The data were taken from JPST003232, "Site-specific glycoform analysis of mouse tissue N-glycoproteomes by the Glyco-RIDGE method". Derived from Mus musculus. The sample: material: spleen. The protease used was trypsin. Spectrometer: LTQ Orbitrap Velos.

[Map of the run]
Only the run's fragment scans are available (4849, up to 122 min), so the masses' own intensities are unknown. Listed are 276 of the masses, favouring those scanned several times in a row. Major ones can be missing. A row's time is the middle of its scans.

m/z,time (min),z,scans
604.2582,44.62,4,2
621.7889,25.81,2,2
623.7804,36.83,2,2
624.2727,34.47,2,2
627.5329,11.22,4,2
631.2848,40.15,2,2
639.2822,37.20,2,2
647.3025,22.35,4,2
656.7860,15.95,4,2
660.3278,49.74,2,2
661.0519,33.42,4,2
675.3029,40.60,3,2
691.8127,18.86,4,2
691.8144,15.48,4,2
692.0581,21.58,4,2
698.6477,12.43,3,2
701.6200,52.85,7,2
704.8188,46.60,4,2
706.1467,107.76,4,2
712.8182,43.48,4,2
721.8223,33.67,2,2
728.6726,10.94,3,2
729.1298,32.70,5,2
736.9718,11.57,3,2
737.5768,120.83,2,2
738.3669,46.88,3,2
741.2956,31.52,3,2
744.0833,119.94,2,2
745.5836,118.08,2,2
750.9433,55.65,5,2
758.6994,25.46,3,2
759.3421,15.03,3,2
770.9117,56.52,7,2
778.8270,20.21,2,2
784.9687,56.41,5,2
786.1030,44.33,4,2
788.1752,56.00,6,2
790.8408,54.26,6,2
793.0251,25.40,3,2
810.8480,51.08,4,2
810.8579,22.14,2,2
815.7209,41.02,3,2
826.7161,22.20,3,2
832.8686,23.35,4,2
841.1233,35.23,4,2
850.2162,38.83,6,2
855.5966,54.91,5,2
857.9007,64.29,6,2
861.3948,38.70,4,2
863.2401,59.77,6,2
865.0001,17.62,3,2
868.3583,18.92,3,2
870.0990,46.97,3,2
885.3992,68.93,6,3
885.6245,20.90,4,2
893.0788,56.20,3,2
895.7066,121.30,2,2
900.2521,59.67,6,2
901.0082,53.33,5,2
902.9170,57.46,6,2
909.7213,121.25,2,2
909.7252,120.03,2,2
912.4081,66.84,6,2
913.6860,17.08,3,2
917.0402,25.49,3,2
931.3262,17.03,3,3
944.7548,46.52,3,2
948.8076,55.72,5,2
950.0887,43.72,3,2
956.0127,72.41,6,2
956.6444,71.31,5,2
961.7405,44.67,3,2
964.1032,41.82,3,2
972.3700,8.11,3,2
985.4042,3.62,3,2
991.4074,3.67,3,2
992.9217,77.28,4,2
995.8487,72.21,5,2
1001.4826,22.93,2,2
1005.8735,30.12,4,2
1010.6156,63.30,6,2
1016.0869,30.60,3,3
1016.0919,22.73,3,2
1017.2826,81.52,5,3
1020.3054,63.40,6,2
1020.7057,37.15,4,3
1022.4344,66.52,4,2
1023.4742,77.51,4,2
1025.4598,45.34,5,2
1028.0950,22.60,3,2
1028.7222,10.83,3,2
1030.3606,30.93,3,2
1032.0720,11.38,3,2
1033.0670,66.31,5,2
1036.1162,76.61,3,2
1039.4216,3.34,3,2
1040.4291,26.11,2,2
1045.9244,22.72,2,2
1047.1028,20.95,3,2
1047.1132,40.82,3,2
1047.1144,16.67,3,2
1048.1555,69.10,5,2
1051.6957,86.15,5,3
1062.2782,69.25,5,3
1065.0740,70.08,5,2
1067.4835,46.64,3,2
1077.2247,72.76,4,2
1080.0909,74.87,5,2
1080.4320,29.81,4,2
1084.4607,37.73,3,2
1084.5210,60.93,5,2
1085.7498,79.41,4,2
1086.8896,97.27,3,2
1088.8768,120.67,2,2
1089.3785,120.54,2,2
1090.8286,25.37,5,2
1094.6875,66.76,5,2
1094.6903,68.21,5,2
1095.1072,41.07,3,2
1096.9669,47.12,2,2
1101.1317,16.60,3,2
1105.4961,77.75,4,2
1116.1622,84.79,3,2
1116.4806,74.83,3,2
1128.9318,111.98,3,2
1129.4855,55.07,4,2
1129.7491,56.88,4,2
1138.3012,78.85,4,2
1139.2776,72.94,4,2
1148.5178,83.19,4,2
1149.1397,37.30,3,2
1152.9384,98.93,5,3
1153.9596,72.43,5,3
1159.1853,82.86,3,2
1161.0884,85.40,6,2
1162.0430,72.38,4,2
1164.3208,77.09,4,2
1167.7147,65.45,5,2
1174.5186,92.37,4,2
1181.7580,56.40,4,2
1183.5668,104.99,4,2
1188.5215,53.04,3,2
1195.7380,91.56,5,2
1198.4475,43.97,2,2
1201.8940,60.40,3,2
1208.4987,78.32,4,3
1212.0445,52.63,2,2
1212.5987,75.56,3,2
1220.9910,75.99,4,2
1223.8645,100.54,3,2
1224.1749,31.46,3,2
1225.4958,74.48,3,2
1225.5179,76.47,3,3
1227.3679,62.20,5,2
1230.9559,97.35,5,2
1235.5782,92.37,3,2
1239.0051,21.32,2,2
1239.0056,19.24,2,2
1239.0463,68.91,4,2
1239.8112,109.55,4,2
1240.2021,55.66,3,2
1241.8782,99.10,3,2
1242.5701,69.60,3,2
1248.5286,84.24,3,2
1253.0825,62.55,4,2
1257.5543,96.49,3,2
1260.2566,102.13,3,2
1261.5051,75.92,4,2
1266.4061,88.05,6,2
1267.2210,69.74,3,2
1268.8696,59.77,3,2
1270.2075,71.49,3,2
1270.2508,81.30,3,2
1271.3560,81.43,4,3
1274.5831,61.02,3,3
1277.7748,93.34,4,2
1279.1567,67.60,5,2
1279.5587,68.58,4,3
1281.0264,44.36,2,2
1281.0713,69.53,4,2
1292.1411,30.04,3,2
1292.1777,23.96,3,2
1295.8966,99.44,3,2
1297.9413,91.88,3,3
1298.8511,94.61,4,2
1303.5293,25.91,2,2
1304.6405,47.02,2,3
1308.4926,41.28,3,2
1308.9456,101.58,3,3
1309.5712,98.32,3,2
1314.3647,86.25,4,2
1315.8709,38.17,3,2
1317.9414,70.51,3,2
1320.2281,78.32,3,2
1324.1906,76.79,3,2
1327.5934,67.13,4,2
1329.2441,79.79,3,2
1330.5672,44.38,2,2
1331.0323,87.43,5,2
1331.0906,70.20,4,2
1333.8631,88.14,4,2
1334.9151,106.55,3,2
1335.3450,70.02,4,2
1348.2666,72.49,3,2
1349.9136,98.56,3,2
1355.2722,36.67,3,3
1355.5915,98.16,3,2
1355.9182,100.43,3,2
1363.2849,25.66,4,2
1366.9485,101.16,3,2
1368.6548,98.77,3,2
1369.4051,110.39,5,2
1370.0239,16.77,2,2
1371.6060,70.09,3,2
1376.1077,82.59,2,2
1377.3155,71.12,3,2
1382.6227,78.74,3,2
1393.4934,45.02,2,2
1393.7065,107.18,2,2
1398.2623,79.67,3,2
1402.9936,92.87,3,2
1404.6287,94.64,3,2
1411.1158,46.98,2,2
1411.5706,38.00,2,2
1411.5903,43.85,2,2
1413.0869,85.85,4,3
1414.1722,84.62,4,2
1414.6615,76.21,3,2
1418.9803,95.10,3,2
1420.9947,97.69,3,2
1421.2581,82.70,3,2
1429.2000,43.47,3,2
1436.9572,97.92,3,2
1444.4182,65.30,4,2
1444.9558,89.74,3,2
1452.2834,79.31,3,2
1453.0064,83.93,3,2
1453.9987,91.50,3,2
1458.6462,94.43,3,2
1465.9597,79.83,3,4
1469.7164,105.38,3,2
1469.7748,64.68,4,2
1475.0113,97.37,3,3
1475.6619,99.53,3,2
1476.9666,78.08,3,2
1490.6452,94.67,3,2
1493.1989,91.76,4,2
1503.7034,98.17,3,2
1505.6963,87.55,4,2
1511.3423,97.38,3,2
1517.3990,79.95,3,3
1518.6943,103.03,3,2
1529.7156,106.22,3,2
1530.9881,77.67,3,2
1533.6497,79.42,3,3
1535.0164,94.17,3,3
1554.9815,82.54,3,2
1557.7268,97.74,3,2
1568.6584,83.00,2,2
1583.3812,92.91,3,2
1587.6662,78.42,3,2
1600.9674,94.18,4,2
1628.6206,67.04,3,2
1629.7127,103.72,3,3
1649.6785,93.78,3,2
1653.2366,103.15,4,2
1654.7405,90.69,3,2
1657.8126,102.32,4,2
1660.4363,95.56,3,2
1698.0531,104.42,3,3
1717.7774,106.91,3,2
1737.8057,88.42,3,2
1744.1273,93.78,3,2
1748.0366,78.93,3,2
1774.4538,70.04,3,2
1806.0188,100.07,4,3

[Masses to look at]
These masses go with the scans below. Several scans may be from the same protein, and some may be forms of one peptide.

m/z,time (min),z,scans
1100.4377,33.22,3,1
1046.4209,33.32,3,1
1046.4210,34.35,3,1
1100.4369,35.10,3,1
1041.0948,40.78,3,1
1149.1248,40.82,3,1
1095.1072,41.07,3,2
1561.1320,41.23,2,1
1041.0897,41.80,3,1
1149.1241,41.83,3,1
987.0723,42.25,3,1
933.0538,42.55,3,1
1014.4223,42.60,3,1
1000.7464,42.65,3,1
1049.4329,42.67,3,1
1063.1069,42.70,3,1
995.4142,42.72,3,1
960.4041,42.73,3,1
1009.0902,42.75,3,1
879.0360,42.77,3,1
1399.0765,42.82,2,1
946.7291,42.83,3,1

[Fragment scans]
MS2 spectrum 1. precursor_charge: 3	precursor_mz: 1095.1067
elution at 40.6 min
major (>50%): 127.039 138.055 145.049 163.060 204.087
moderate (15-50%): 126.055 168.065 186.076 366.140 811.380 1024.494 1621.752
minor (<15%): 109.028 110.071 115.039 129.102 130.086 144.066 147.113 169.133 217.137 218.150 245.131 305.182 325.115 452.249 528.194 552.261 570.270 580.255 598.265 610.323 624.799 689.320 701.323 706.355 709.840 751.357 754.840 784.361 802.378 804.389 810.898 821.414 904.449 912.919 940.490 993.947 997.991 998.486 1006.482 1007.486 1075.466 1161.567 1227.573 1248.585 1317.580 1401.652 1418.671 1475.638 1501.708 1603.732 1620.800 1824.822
Fragment ions: 110.071 (H immonium); 129.102 (y(1)-H2O); 130.086 (y(1)-NH3); 138.055 (HexNAc fragment oxonium); 144.066 (HexNAc fragment oxonium); 147.113 (y(1)); 168.065 (HexNAc-2H2O oxonium); 186.076 (HexNAc-H2O oxonium); 204.087 (HexNAc oxonium); 217.137 (a(2)); 218.150 (y(2)); 245.131 (b(2)); 305.182 (y(3)); 366.140 (HexHexNAc oxonium); 452.249 (y(4)); 528.194 (Hex2HexNAc oxonium); 570.270 (a(5)); 580.255 (b(5)-H2O); 598.265 (b(5)); 610.323 (y(6)); 706.355 (y(7)-H2O); 709.840 (Y0^2+); 804.389 (y(8)-NH3); 811.380 (Y1^2+); 821.414 (y(8)); 912.919 (Y2^2+); 993.947 (Y3^2+); 1418.671 (Y0); 1621.752 (Y1); 1824.822 (Y2)
Peptide call: IMESHPN(+1864.63)GTFSAK
ID confidence: highly likely
Other possibilities: none close

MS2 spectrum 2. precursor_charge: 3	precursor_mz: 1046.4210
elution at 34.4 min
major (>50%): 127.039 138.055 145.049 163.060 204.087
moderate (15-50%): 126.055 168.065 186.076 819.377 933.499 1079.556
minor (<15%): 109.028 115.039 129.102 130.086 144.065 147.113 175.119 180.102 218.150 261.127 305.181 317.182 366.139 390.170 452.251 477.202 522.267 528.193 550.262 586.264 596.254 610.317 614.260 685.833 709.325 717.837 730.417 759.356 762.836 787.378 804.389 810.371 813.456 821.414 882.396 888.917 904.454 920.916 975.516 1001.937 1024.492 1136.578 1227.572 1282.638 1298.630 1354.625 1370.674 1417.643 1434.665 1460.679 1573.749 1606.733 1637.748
Fragment ions: 129.102 (y(1)-H2O); 130.086 (y(1)-NH3); 138.055 (HexNAc fragment oxonium); 144.065 (HexNAc fragment oxonium); 147.113 (y(1)); 168.065 (HexNAc-2H2O oxonium); 186.076 (HexNAc-H2O oxonium); 204.087 (HexNAc oxonium); 218.150 (y(2)); 261.127 (b(2)); 305.181 (y(3)); 366.139 (HexHexNAc oxonium); 390.170 (b(3)); 452.251 (y(4)); 477.202 (b(4)); 528.193 (Hex2HexNAc oxonium); 550.262 (b(5)-CH4SO); 586.264 (a(5)); 596.254 (b(5)-H2O); 610.317 (y(6)); 614.260 (b(5)); 717.837 (Y0^2+); 804.389 (y(8)-NH3); 819.377 (Y1^2+); 821.414 (y(8)); 920.916 (Y2^2+); 1001.937 (Y3^2+); 1434.665 (Y0); 1637.748 (Y1)
Peptide call: IM(+15.99)ESHPN(+1702.58)GTFSAK
ID confidence: highly likely
Other possibilities: none close

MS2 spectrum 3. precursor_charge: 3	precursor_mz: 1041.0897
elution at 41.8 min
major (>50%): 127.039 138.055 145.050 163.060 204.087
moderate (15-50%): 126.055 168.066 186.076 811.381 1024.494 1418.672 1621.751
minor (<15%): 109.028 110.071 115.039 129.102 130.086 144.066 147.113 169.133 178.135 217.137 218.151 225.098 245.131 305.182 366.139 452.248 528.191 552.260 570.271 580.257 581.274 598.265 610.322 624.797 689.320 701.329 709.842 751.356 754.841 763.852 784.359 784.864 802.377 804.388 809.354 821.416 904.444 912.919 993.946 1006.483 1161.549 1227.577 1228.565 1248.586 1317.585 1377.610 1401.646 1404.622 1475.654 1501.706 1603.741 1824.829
Fragment ions: 110.071 (H immonium); 129.102 (y(1)-H2O); 130.086 (y(1)-NH3); 138.055 (HexNAc fragment oxonium); 144.066 (HexNAc fragment oxonium); 147.113 (y(1)); 168.066 (HexNAc-2H2O oxonium); 186.076 (HexNAc-H2O oxonium); 204.087 (HexNAc oxonium); 217.137 (a(2)); 218.151 (y(2)); 225.098 (int. SH); 245.131 (b(2)); 305.182 (y(3)); 366.139 (HexHexNAc oxonium); 452.248 (y(4)); 528.191 (Hex2HexNAc oxonium); 570.271 (a(5)); 580.257 (b(5)-H2O); 598.265 (b(5)); 610.322 (y(6)); 709.842 (Y0^2+); 804.388 (y(8)-NH3); 809.354 (b(7)); 811.381 (Y1^2+); 821.416 (y(8)); 912.919 (Y2^2+); 993.946 (Y3^2+); 1418.672 (Y0); 1621.751 (Y1); 1824.829 (Y2)
Peptide call: IMESHPN(+1702.58)GTFSAK
ID confidence: highly likely
Other possibilities: none close

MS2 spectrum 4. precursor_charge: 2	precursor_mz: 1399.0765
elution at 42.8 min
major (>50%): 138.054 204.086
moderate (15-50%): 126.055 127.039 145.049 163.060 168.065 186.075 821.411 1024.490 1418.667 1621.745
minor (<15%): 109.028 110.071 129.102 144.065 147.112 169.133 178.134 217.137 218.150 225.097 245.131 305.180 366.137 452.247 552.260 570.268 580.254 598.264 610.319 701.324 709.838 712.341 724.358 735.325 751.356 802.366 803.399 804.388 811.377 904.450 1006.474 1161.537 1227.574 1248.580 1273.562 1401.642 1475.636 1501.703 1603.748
Fragment ions: 110.071 (H immonium); 129.102 (y(1)-H2O); 138.054 (HexNAc fragment oxonium); 144.065 (HexNAc fragment oxonium); 147.112 (y(1)); 168.065 (HexNAc-2H2O oxonium); 186.075 (HexNAc-H2O oxonium); 204.086 (HexNAc oxonium); 217.137 (a(2)); 218.150 (y(2)); 225.097 (int. SH); 245.131 (b(2)); 305.180 (y(3)); 366.137 (HexHexNAc oxonium); 452.247 (y(4)); 570.268 (a(5)); 580.254 (b(5)-H2O); 598.264 (b(5)); 610.319 (y(6)); 709.838 (Y0^2+); 724.358 (y(7)); 803.399 (y(8)-H2O); 804.388 (y(8)-NH3); 811.377 (Y1^2+); 821.411 (y(8)); 1418.667 (Y0); 1621.745 (Y1)
Peptide call: IMESHPN(+1378.48)GTFSAK
ID confidence: highly likely
Other possibilities: none close

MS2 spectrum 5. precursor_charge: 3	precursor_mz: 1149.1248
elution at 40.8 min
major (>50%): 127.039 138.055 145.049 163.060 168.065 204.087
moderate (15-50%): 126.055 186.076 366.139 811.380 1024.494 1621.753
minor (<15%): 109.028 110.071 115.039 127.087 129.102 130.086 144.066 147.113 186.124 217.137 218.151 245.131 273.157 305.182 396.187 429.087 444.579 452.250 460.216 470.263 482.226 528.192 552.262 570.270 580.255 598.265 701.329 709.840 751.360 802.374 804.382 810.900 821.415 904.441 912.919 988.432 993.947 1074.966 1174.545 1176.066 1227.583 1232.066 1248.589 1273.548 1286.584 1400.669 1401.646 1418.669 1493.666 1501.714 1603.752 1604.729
Fragment ions: 110.071 (H immonium); 129.102 (y(1)-H2O); 130.086 (y(1)-NH3); 138.055 (HexNAc fragment oxonium); 144.066 (HexNAc fragment oxonium); 147.113 (y(1)); 168.065 (HexNAc-2H2O oxonium); 186.076 (HexNAc-H2O oxonium); 204.087 (HexNAc oxonium); 217.137 (a(2)); 218.151 (y(2)); 245.131 (b(2)); 305.182 (y(3)); 366.139 (HexHexNAc oxonium); 452.250 (y(4)); 528.192 (Hex2HexNAc oxonium); 570.270 (a(5)); 580.255 (b(5)-H2O); 598.265 (b(5)); 709.840 (Y0^2+); 804.382 (y(8)-NH3); 811.380 (Y1^2+); 821.415 (y(8)); 912.919 (Y2^2+); 993.947 (Y3^2+); 1074.966 (Y4^2+); 1174.545 (y(11)); 1418.669 (Y0); 1621.753 (Y1)
Peptide call: IMESHPN(+2026.69)GTFSAK
ID confidence: highly likely
Other possibilities: none close

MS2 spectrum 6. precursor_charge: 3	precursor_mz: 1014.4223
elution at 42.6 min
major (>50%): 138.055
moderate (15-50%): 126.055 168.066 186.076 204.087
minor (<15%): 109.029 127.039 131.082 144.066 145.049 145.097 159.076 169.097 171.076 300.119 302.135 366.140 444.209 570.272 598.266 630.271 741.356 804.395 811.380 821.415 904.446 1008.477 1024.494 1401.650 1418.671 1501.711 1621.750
Fragment ions: none
Peptide call: unassigned

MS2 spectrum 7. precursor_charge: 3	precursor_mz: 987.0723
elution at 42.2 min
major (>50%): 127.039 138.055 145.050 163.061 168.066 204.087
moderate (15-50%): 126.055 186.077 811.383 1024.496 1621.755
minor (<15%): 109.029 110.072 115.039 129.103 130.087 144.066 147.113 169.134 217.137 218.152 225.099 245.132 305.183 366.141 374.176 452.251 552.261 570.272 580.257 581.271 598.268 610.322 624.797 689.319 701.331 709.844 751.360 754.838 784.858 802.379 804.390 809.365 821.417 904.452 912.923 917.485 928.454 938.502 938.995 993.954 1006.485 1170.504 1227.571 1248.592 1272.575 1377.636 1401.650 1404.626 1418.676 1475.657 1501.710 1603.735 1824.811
Fragment ions: 110.072 (H immonium); 129.103 (y(1)-H2O); 130.087 (y(1)-NH3); 138.055 (HexNAc fragment oxonium); 144.066 (HexNAc fragment oxonium); 147.113 (y(1)); 168.066 (HexNAc-2H2O oxonium); 186.077 (HexNAc-H2O oxonium); 204.087 (HexNAc oxonium); 217.137 (a(2)); 218.152 (y(2)); 225.099 (int. SH); 245.132 (b(2)); 305.183 (y(3)); 366.141 (HexHexNAc oxonium); 374.176 (b(3)); 452.251 (y(4)); 570.272 (a(5)); 580.257 (b(5)-H2O); 598.268 (b(5)); 610.322 (y(6)); 709.844 (Y0^2+); 804.390 (y(8)-NH3); 809.365 (b(7)); 811.383 (Y1^2+); 821.417 (y(8)); 912.923 (Y2^2+); 993.954 (Y3^2+); 1272.575 (b(12)); 1418.676 (Y0); 1621.755 (Y1)
Peptide call: IMESHPN(+1540.53)GTFSAK
ID confidence: highly likely
Other possibilities: none close

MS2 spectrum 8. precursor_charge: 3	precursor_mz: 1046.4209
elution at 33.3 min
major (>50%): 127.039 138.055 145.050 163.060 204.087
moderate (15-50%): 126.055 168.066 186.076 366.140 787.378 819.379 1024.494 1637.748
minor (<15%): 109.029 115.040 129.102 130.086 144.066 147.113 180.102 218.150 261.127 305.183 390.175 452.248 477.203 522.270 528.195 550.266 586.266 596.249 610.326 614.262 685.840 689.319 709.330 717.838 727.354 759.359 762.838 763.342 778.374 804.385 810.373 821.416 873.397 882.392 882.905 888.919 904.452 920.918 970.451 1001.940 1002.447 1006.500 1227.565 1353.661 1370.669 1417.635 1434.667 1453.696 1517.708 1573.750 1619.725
Fragment ions: 129.102 (y(1)-H2O); 130.086 (y(1)-NH3); 138.055 (HexNAc fragment oxonium); 144.066 (HexNAc fragment oxonium); 147.113 (y(1)); 168.066 (HexNAc-2H2O oxonium); 186.076 (HexNAc-H2O oxonium); 204.087 (HexNAc oxonium); 218.150 (y(2)); 261.127 (b(2)); 305.183 (y(3)); 366.140 (HexHexNAc oxonium); 390.175 (b(3)); 452.248 (y(4)); 477.203 (b(4)); 528.195 (Hex2HexNAc oxonium); 550.266 (b(5)-CH4SO); 586.266 (a(5)); 596.249 (b(5)-H2O); 610.326 (y(6)); 614.262 (b(5)); 717.838 (Y0^2+); 804.385 (y(8)-NH3); 819.379 (Y1^2+); 821.416 (y(8)); 920.918 (Y2^2+); 1001.940 (Y3^2+); 1002.447 (Y3^2+ isotope); 1434.667 (Y0); 1637.748 (Y1)
Peptide call: IM(+15.99)ESHPN(+1702.58)GTFSAK
ID confidence: highly likely
Other possibilities: none close

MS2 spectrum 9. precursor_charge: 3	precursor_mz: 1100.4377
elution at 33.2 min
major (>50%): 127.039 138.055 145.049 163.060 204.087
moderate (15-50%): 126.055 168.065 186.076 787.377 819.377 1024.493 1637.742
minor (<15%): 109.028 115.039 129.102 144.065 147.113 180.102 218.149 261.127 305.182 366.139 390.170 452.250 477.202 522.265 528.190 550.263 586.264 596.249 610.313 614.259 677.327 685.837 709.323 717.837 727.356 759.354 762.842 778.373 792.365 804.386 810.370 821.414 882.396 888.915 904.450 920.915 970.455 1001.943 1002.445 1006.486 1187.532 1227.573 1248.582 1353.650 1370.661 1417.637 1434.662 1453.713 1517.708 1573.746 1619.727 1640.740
Fragment ions: 129.102 (y(1)-H2O); 138.055 (HexNAc fragment oxonium); 144.065 (HexNAc fragment oxonium); 147.113 (y(1)); 168.065 (HexNAc-2H2O oxonium); 186.076 (HexNAc-H2O oxonium); 204.087 (HexNAc oxonium); 218.149 (y(2)); 261.127 (b(2)); 305.182 (y(3)); 366.139 (HexHexNAc oxonium); 390.170 (b(3)); 452.250 (y(4)); 477.202 (b(4)); 528.190 (Hex2HexNAc oxonium); 550.263 (b(5)-CH4SO); 586.264 (a(5)); 596.249 (b(5)-H2O); 610.313 (y(6)); 614.259 (b(5)); 717.837 (Y0^2+); 804.386 (y(8)-NH3); 819.377 (Y1^2+); 821.414 (y(8)); 920.915 (Y2^2+); 1001.943 (Y3^2+); 1002.445 (Y3^2+ isotope); 1434.662 (Y0); 1637.742 (Y1)
Peptide call: IM(+15.99)ESHPN(+1864.63)GTFSAK
ID confidence: highly likely
Other possibilities: none close

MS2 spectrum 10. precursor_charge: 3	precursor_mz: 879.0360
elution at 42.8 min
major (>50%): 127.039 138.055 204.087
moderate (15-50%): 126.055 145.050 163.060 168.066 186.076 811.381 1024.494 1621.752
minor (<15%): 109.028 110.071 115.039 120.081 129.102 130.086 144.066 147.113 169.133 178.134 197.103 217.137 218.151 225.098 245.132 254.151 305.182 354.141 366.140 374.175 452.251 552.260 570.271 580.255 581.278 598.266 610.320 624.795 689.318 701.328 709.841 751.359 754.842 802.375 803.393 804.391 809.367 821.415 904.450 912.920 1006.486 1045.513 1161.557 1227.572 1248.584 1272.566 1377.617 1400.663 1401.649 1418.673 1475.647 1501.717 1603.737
Fragment ions: 110.071 (H immonium); 120.081 (F immonium); 129.102 (y(1)-H2O); 130.086 (y(1)-NH3); 138.055 (HexNAc fragment oxonium); 144.066 (HexNAc fragment oxonium); 147.113 (y(1)); 168.066 (HexNAc-2H2O oxonium); 186.076 (HexNAc-H2O oxonium); 197.103 (int. SH-CO); 204.087 (HexNAc oxonium); 217.137 (a(2)); 218.151 (y(2)); 225.098 (int. SH); 245.132 (b(2)); 305.182 (y(3)); 354.141 (int. ESH); 366.140 (HexHexNAc oxonium); 374.175 (b(3)); 452.251 (y(4)); 570.271 (a(5)); 580.255 (b(5)-H2O); 598.266 (b(5)); 610.320 (y(6)); 709.841 (Y0^2+); 804.391 (y(8)-NH3); 809.367 (b(7)); 811.381 (Y1^2+); 821.415 (y(8)); 912.920 (Y2^2+); 1045.513 (y(10)); 1272.566 (b(12)); 1418.673 (Y0); 1621.752 (Y1)
Peptide call: IMESHPN(+1216.42)GTFSAK
ID confidence: highly likely
Other possibilities: none close

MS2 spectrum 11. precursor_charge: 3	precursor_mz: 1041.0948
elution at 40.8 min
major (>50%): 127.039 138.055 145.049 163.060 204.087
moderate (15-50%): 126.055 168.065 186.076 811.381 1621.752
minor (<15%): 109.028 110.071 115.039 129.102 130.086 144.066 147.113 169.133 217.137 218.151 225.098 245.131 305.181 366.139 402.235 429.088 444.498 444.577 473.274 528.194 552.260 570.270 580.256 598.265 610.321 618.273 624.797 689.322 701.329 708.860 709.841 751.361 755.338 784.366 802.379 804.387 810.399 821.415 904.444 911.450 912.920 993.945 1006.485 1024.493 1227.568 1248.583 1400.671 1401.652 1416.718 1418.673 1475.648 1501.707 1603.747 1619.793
Fragment ions: 110.071 (H immonium); 129.102 (y(1)-H2O); 130.086 (y(1)-NH3); 138.055 (HexNAc fragment oxonium); 144.066 (HexNAc fragment oxonium); 147.113 (y(1)); 168.065 (HexNAc-2H2O oxonium); 186.076 (HexNAc-H2O oxonium); 204.087 (HexNAc oxonium); 217.137 (a(2)); 218.151 (y(2)); 225.098 (int. SH); 245.131 (b(2)); 305.181 (y(3)); 366.139 (HexHexNAc oxonium); 528.194 (Hex2HexNAc oxonium); 570.270 (a(5)); 580.256 (b(5)-H2O); 598.265 (b(5)); 610.321 (y(6)); 709.841 (Y0^2+); 804.387 (y(8)-NH3); 811.381 (Y1^2+); 821.415 (y(8)); 912.920 (Y2^2+); 993.945 (Y3^2+); 1418.673 (Y0); 1621.752 (Y1)
Peptide call: IMESHPN(+1702.58)GTFSAK
ID confidence: highly likely
Other possibilities: none close

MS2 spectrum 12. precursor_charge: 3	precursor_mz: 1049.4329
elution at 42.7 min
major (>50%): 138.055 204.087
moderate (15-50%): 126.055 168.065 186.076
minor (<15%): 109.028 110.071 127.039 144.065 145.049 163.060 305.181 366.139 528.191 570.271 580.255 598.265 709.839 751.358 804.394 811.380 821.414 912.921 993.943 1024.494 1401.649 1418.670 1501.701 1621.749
Fragment ions: none
Peptide call: unidentified

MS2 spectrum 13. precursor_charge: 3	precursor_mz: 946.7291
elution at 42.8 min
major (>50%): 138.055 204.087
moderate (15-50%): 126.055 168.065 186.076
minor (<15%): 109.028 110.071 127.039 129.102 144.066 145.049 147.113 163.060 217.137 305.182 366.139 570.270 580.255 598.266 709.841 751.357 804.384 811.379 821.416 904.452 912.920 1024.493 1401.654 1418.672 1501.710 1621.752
Fragment ions: 110.071 (H immonium); 129.102 (y(1)-H2O); 138.055 (HexNAc fragment oxonium); 144.066 (HexNAc fragment oxonium); 147.113 (y(1)); 168.065 (HexNAc-2H2O oxonium); 186.076 (HexNAc-H2O oxonium); 204.087 (HexNAc oxonium); 217.137 (a(2)); 305.182 (y(3)); 366.139 (HexHexNAc oxonium); 570.270 (a(5)); 580.255 (b(5)-H2O); 598.266 (b(5)); 709.841 (Y0^2+); 804.384 (y(8)-NH3); 811.379 (Y1^2+); 821.416 (y(8)); 912.920 (Y2^2+); 1418.672 (Y0); 1621.752 (Y1)
Peptide call: IMESHPN(+1419.50)GTFSAK
ID confidence: highly likely
Other possibilities: none close

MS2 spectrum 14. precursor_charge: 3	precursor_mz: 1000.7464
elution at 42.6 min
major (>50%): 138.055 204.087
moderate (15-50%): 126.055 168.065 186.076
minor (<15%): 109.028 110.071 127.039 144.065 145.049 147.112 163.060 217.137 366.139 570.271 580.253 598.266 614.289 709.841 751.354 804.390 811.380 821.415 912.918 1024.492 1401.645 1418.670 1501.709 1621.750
Fragment ions: none
Peptide call: no reliable match

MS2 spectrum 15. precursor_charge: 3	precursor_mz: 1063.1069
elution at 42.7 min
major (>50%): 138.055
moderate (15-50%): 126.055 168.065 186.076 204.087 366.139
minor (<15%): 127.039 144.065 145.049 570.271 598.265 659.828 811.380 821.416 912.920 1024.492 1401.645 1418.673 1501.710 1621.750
Fragment ions: none
Peptide call: no confident match

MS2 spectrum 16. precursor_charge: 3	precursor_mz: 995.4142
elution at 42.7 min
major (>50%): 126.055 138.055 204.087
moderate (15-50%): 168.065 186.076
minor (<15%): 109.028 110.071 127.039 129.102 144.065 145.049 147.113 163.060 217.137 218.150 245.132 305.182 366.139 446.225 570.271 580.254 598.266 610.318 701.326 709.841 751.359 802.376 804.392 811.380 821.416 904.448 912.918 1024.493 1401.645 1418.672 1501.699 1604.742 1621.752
Fragment ions: 110.071 (H immonium); 129.102 (y(1)-H2O); 138.055 (HexNAc fragment oxonium); 144.065 (HexNAc fragment oxonium); 147.113 (y(1)); 168.065 (HexNAc-2H2O oxonium); 186.076 (HexNAc-H2O oxonium); 204.087 (HexNAc oxonium); 217.137 (a(2)); 218.150 (y(2)); 245.132 (b(2)); 305.182 (y(3)); 366.139 (HexHexNAc oxonium); 570.271 (a(5)); 580.254 (b(5)-H2O); 598.266 (b(5)); 610.318 (y(6)); 709.841 (Y0^2+); 804.392 (y(8)-NH3); 811.380 (Y1^2+); 821.416 (y(8)); 912.918 (Y2^2+); 1418.672 (Y0); 1621.752 (Y1)
Peptide call: IMESHPNGTFSAK plus an N-glycan near 1566 Da; its composition is open
ID confidence: highly likely
Other possibilities: none close

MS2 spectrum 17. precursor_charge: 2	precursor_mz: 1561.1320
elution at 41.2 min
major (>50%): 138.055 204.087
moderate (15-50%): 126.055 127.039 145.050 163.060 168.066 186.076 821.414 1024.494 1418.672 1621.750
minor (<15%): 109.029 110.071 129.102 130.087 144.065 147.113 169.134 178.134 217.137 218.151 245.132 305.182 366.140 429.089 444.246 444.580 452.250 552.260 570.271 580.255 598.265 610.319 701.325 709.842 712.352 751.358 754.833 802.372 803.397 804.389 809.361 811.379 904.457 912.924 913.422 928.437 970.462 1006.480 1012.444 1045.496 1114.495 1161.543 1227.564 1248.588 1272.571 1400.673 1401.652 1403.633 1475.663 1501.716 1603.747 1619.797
Fragment ions: 110.071 (H immonium); 129.102 (y(1)-H2O); 130.087 (y(1)-NH3); 138.055 (HexNAc fragment oxonium); 144.065 (HexNAc fragment oxonium); 147.113 (y(1)); 168.066 (HexNAc-2H2O oxonium); 186.076 (HexNAc-H2O oxonium); 204.087 (HexNAc oxonium); 217.137 (a(2)); 218.151 (y(2)); 245.132 (b(2)); 305.182 (y(3)); 366.140 (HexHexNAc oxonium); 452.250 (y(4)); 570.271 (a(5)); 580.255 (b(5)-H2O); 598.265 (b(5)); 610.319 (y(6)); 709.842 (Y0^2+); 803.397 (y(8)-H2O); 804.389 (y(8)-NH3); 809.361 (b(7)); 811.379 (Y1^2+); 821.414 (y(8)); 912.924 (Y2^2+); 913.422 (Y2^2+ isotope); 1045.496 (y(10)); 1114.495 (b(10)); 1272.571 (b(12)); 1418.672 (Y0); 1621.750 (Y1)
Peptide call: IMESHPN(+1702.58)GTFSAK
ID confidence: highly likely
Other possibilities: none close

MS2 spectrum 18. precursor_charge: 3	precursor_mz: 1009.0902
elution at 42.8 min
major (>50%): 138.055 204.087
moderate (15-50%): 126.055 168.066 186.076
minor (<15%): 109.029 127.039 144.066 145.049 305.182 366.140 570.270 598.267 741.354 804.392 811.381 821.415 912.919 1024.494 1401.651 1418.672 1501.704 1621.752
Fragment ions: none
Peptide call: not identified

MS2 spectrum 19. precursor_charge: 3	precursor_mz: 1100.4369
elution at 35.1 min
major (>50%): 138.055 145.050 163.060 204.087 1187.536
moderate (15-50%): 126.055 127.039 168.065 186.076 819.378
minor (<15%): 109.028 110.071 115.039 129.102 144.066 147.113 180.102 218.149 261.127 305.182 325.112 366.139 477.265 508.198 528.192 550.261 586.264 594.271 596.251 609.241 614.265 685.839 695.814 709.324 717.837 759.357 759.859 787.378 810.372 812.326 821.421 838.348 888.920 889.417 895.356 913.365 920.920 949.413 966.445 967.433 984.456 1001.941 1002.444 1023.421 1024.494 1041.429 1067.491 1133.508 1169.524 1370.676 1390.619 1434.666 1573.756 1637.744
Fragment ions: 110.071 (H immonium); 129.102 (y(1)-H2O); 138.055 (HexNAc fragment oxonium); 144.066 (HexNAc fragment oxonium); 147.113 (y(1)); 168.065 (HexNAc-2H2O oxonium); 186.076 (HexNAc-H2O oxonium); 204.087 (HexNAc oxonium); 218.149 (y(2)); 261.127 (b(2)); 305.182 (y(3)); 366.139 (HexHexNAc oxonium); 528.192 (Hex2HexNAc oxonium); 550.261 (b(5)-CH4SO); 586.264 (a(5)); 596.251 (b(5)-H2O); 614.265 (b(5)); 717.837 (Y0^2+); 819.378 (Y1^2+); 821.421 (y(8)); 920.920 (Y2^2+); 1001.941 (Y3^2+); 1002.444 (Y3^2+ isotope); 1434.666 (Y0); 1637.744 (Y1)
Peptide call: IM(+15.99)ESHPN(+1864.63)GTFSAK
ID confidence: highly likely
Other possibilities: none close

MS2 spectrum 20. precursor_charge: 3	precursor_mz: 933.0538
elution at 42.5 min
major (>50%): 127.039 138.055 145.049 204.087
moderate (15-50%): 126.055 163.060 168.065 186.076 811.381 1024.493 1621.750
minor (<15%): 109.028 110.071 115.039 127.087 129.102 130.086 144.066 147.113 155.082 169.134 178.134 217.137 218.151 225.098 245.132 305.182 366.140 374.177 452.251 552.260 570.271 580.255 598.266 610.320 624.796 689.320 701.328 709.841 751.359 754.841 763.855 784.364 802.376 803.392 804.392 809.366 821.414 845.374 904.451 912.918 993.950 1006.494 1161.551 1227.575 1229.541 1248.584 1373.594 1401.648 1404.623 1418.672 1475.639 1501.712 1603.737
Fragment ions: 110.071 (H immonium); 129.102 (y(1)-H2O); 130.086 (y(1)-NH3); 138.055 (HexNAc fragment oxonium); 144.066 (HexNAc fragment oxonium); 147.113 (y(1)); 168.065 (HexNAc-2H2O oxonium); 186.076 (HexNAc-H2O oxonium); 204.087 (HexNAc oxonium); 217.137 (a(2)); 218.151 (y(2)); 225.098 (int. SH); 245.132 (b(2)); 305.182 (y(3)); 366.140 (HexHexNAc oxonium); 374.177 (b(3)); 452.251 (y(4)); 570.271 (a(5)); 580.255 (b(5)-H2O); 598.266 (b(5)); 610.320 (y(6)); 709.841 (Y0^2+); 804.392 (y(8)-NH3); 809.366 (b(7)); 811.381 (Y1^2+); 821.414 (y(8)); 912.918 (Y2^2+); 993.950 (Y3^2+); 1418.672 (Y0); 1621.750 (Y1)
Peptide call: IMESHPN(+1378.48)GTFSAK
ID confidence: highly likely
Other possibilities: none close

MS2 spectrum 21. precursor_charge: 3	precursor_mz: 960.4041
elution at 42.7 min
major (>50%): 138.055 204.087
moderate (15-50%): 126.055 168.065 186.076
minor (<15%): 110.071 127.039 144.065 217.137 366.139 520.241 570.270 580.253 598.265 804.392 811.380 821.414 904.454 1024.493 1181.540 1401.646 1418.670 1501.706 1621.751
Fragment ions: none
Peptide call: no peptide assigned

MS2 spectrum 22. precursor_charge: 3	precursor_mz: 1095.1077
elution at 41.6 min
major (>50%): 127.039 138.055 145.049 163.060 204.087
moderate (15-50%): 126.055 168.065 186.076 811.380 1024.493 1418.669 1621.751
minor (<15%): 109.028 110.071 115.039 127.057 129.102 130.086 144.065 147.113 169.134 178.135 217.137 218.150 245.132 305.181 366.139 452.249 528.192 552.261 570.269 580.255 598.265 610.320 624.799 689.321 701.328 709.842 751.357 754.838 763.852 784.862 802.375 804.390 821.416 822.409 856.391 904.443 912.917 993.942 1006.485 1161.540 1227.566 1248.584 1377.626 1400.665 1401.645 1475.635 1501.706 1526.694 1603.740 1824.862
Fragment ions: 110.071 (H immonium); 129.102 (y(1)-H2O); 130.086 (y(1)-NH3); 138.055 (HexNAc fragment oxonium); 144.065 (HexNAc fragment oxonium); 147.113 (y(1)); 168.065 (HexNAc-2H2O oxonium); 186.076 (HexNAc-H2O oxonium); 204.087 (HexNAc oxonium); 217.137 (a(2)); 218.150 (y(2)); 245.132 (b(2)); 305.181 (y(3)); 366.139 (HexHexNAc oxonium); 452.249 (y(4)); 528.192 (Hex2HexNAc oxonium); 570.269 (a(5)); 580.255 (b(5)-H2O); 598.265 (b(5)); 610.320 (y(6)); 709.842 (Y0^2+); 804.390 (y(8)-NH3); 811.380 (Y1^2+); 821.416 (y(8)); 912.917 (Y2^2+); 993.942 (Y3^2+); 1418.669 (Y0); 1621.751 (Y1)
Peptide call: IMESHPN(+1864.63)GTFSAK
ID confidence: highly likely
Other possibilities: none close

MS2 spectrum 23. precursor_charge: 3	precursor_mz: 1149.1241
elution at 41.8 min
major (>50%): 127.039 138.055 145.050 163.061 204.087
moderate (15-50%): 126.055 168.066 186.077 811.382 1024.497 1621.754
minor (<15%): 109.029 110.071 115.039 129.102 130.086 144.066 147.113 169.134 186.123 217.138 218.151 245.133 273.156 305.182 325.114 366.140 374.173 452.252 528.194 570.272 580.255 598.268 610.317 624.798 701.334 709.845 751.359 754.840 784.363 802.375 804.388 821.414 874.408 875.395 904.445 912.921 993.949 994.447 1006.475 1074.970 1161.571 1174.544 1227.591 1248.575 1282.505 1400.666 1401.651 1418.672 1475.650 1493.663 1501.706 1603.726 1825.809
Fragment ions: 110.071 (H immonium); 129.102 (y(1)-H2O); 130.086 (y(1)-NH3); 138.055 (HexNAc fragment oxonium); 144.066 (HexNAc fragment oxonium); 147.113 (y(1)); 168.066 (HexNAc-2H2O oxonium); 186.077 (HexNAc-H2O oxonium); 204.087 (HexNAc oxonium); 217.138 (a(2)); 218.151 (y(2)); 245.133 (b(2)); 305.182 (y(3)); 366.140 (HexHexNAc oxonium); 374.173 (b(3)); 452.252 (y(4)); 528.194 (Hex2HexNAc oxonium); 570.272 (a(5)); 580.255 (b(5)-H2O); 598.268 (b(5)); 610.317 (y(6)); 709.845 (Y0^2+); 804.388 (y(8)-NH3); 811.382 (Y1^2+); 821.414 (y(8)); 912.921 (Y2^2+); 993.949 (Y3^2+); 994.447 (Y3^2+ isotope); 1074.970 (Y4^2+); 1174.544 (y(11)); 1418.672 (Y0); 1621.754 (Y1)
Peptide call: IMESHPN(+2026.69)GTFSAK
ID confidence: highly likely
Other possibilities: none close

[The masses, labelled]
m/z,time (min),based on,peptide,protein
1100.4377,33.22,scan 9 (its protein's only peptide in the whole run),IM(+15.99)ESHPN(+1864.63)GTFSAK,Ighm (rests on one peptide)
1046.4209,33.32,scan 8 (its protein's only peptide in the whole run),IM(+15.99)ESHPN(+1702.58)GTFSAK,Ighm (rests on one peptide)
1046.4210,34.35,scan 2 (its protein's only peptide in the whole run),IM(+15.99)ESHPN(+1702.58)GTFSAK,Ighm (rests on one peptide)
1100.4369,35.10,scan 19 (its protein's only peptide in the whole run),IM(+15.99)ESHPN(+1864.63)GTFSAK,Ighm (rests on one peptide)
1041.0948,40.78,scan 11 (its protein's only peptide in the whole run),IMESHPN(+1702.58)GTFSAK,Ighm (rests on one peptide)
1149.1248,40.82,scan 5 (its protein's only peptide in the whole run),IMESHPN(+2026.69)GTFSAK,Ighm (rests on one peptide)
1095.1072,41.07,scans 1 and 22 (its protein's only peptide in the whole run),IMESHPN(+1864.63)GTFSAK,Ighm (rests on one peptide)
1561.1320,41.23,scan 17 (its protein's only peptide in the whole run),IMESHPN(+1702.58)GTFSAK,Ighm (rests on one peptide)
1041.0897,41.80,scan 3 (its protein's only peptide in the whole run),IMESHPN(+1702.58)GTFSAK,Ighm (rests on one peptide)
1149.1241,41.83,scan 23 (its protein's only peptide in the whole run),IMESHPN(+2026.69)GTFSAK,Ighm (rests on one peptide)
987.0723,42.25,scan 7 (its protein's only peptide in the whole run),IMESHPN(+1540.53)GTFSAK,Ighm (rests on one peptide)
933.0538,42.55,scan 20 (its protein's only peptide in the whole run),IMESHPN(+1378.48)GTFSAK,Ighm (rests on one peptide)
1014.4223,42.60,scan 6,unknown,-
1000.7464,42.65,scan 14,unknown,-
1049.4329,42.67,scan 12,unknown,-
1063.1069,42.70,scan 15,unknown,-
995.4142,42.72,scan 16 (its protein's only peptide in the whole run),"IMESHPNGTFSAK, glycosylated (about 1566 Da of glycan, composition uncertain)",Ighm (rests on one peptide)
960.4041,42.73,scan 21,unknown,-
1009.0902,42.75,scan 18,unknown,-
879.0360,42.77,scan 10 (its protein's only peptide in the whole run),IMESHPN(+1216.42)GTFSAK,Ighm (rests on one peptide)
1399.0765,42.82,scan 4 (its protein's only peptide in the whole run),IMESHPN(+1378.48)GTFSAK,Ighm (rests on one peptide)
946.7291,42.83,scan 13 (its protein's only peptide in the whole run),IMESHPN(+1419.50)GTFSAK,Ighm (rests on one peptide)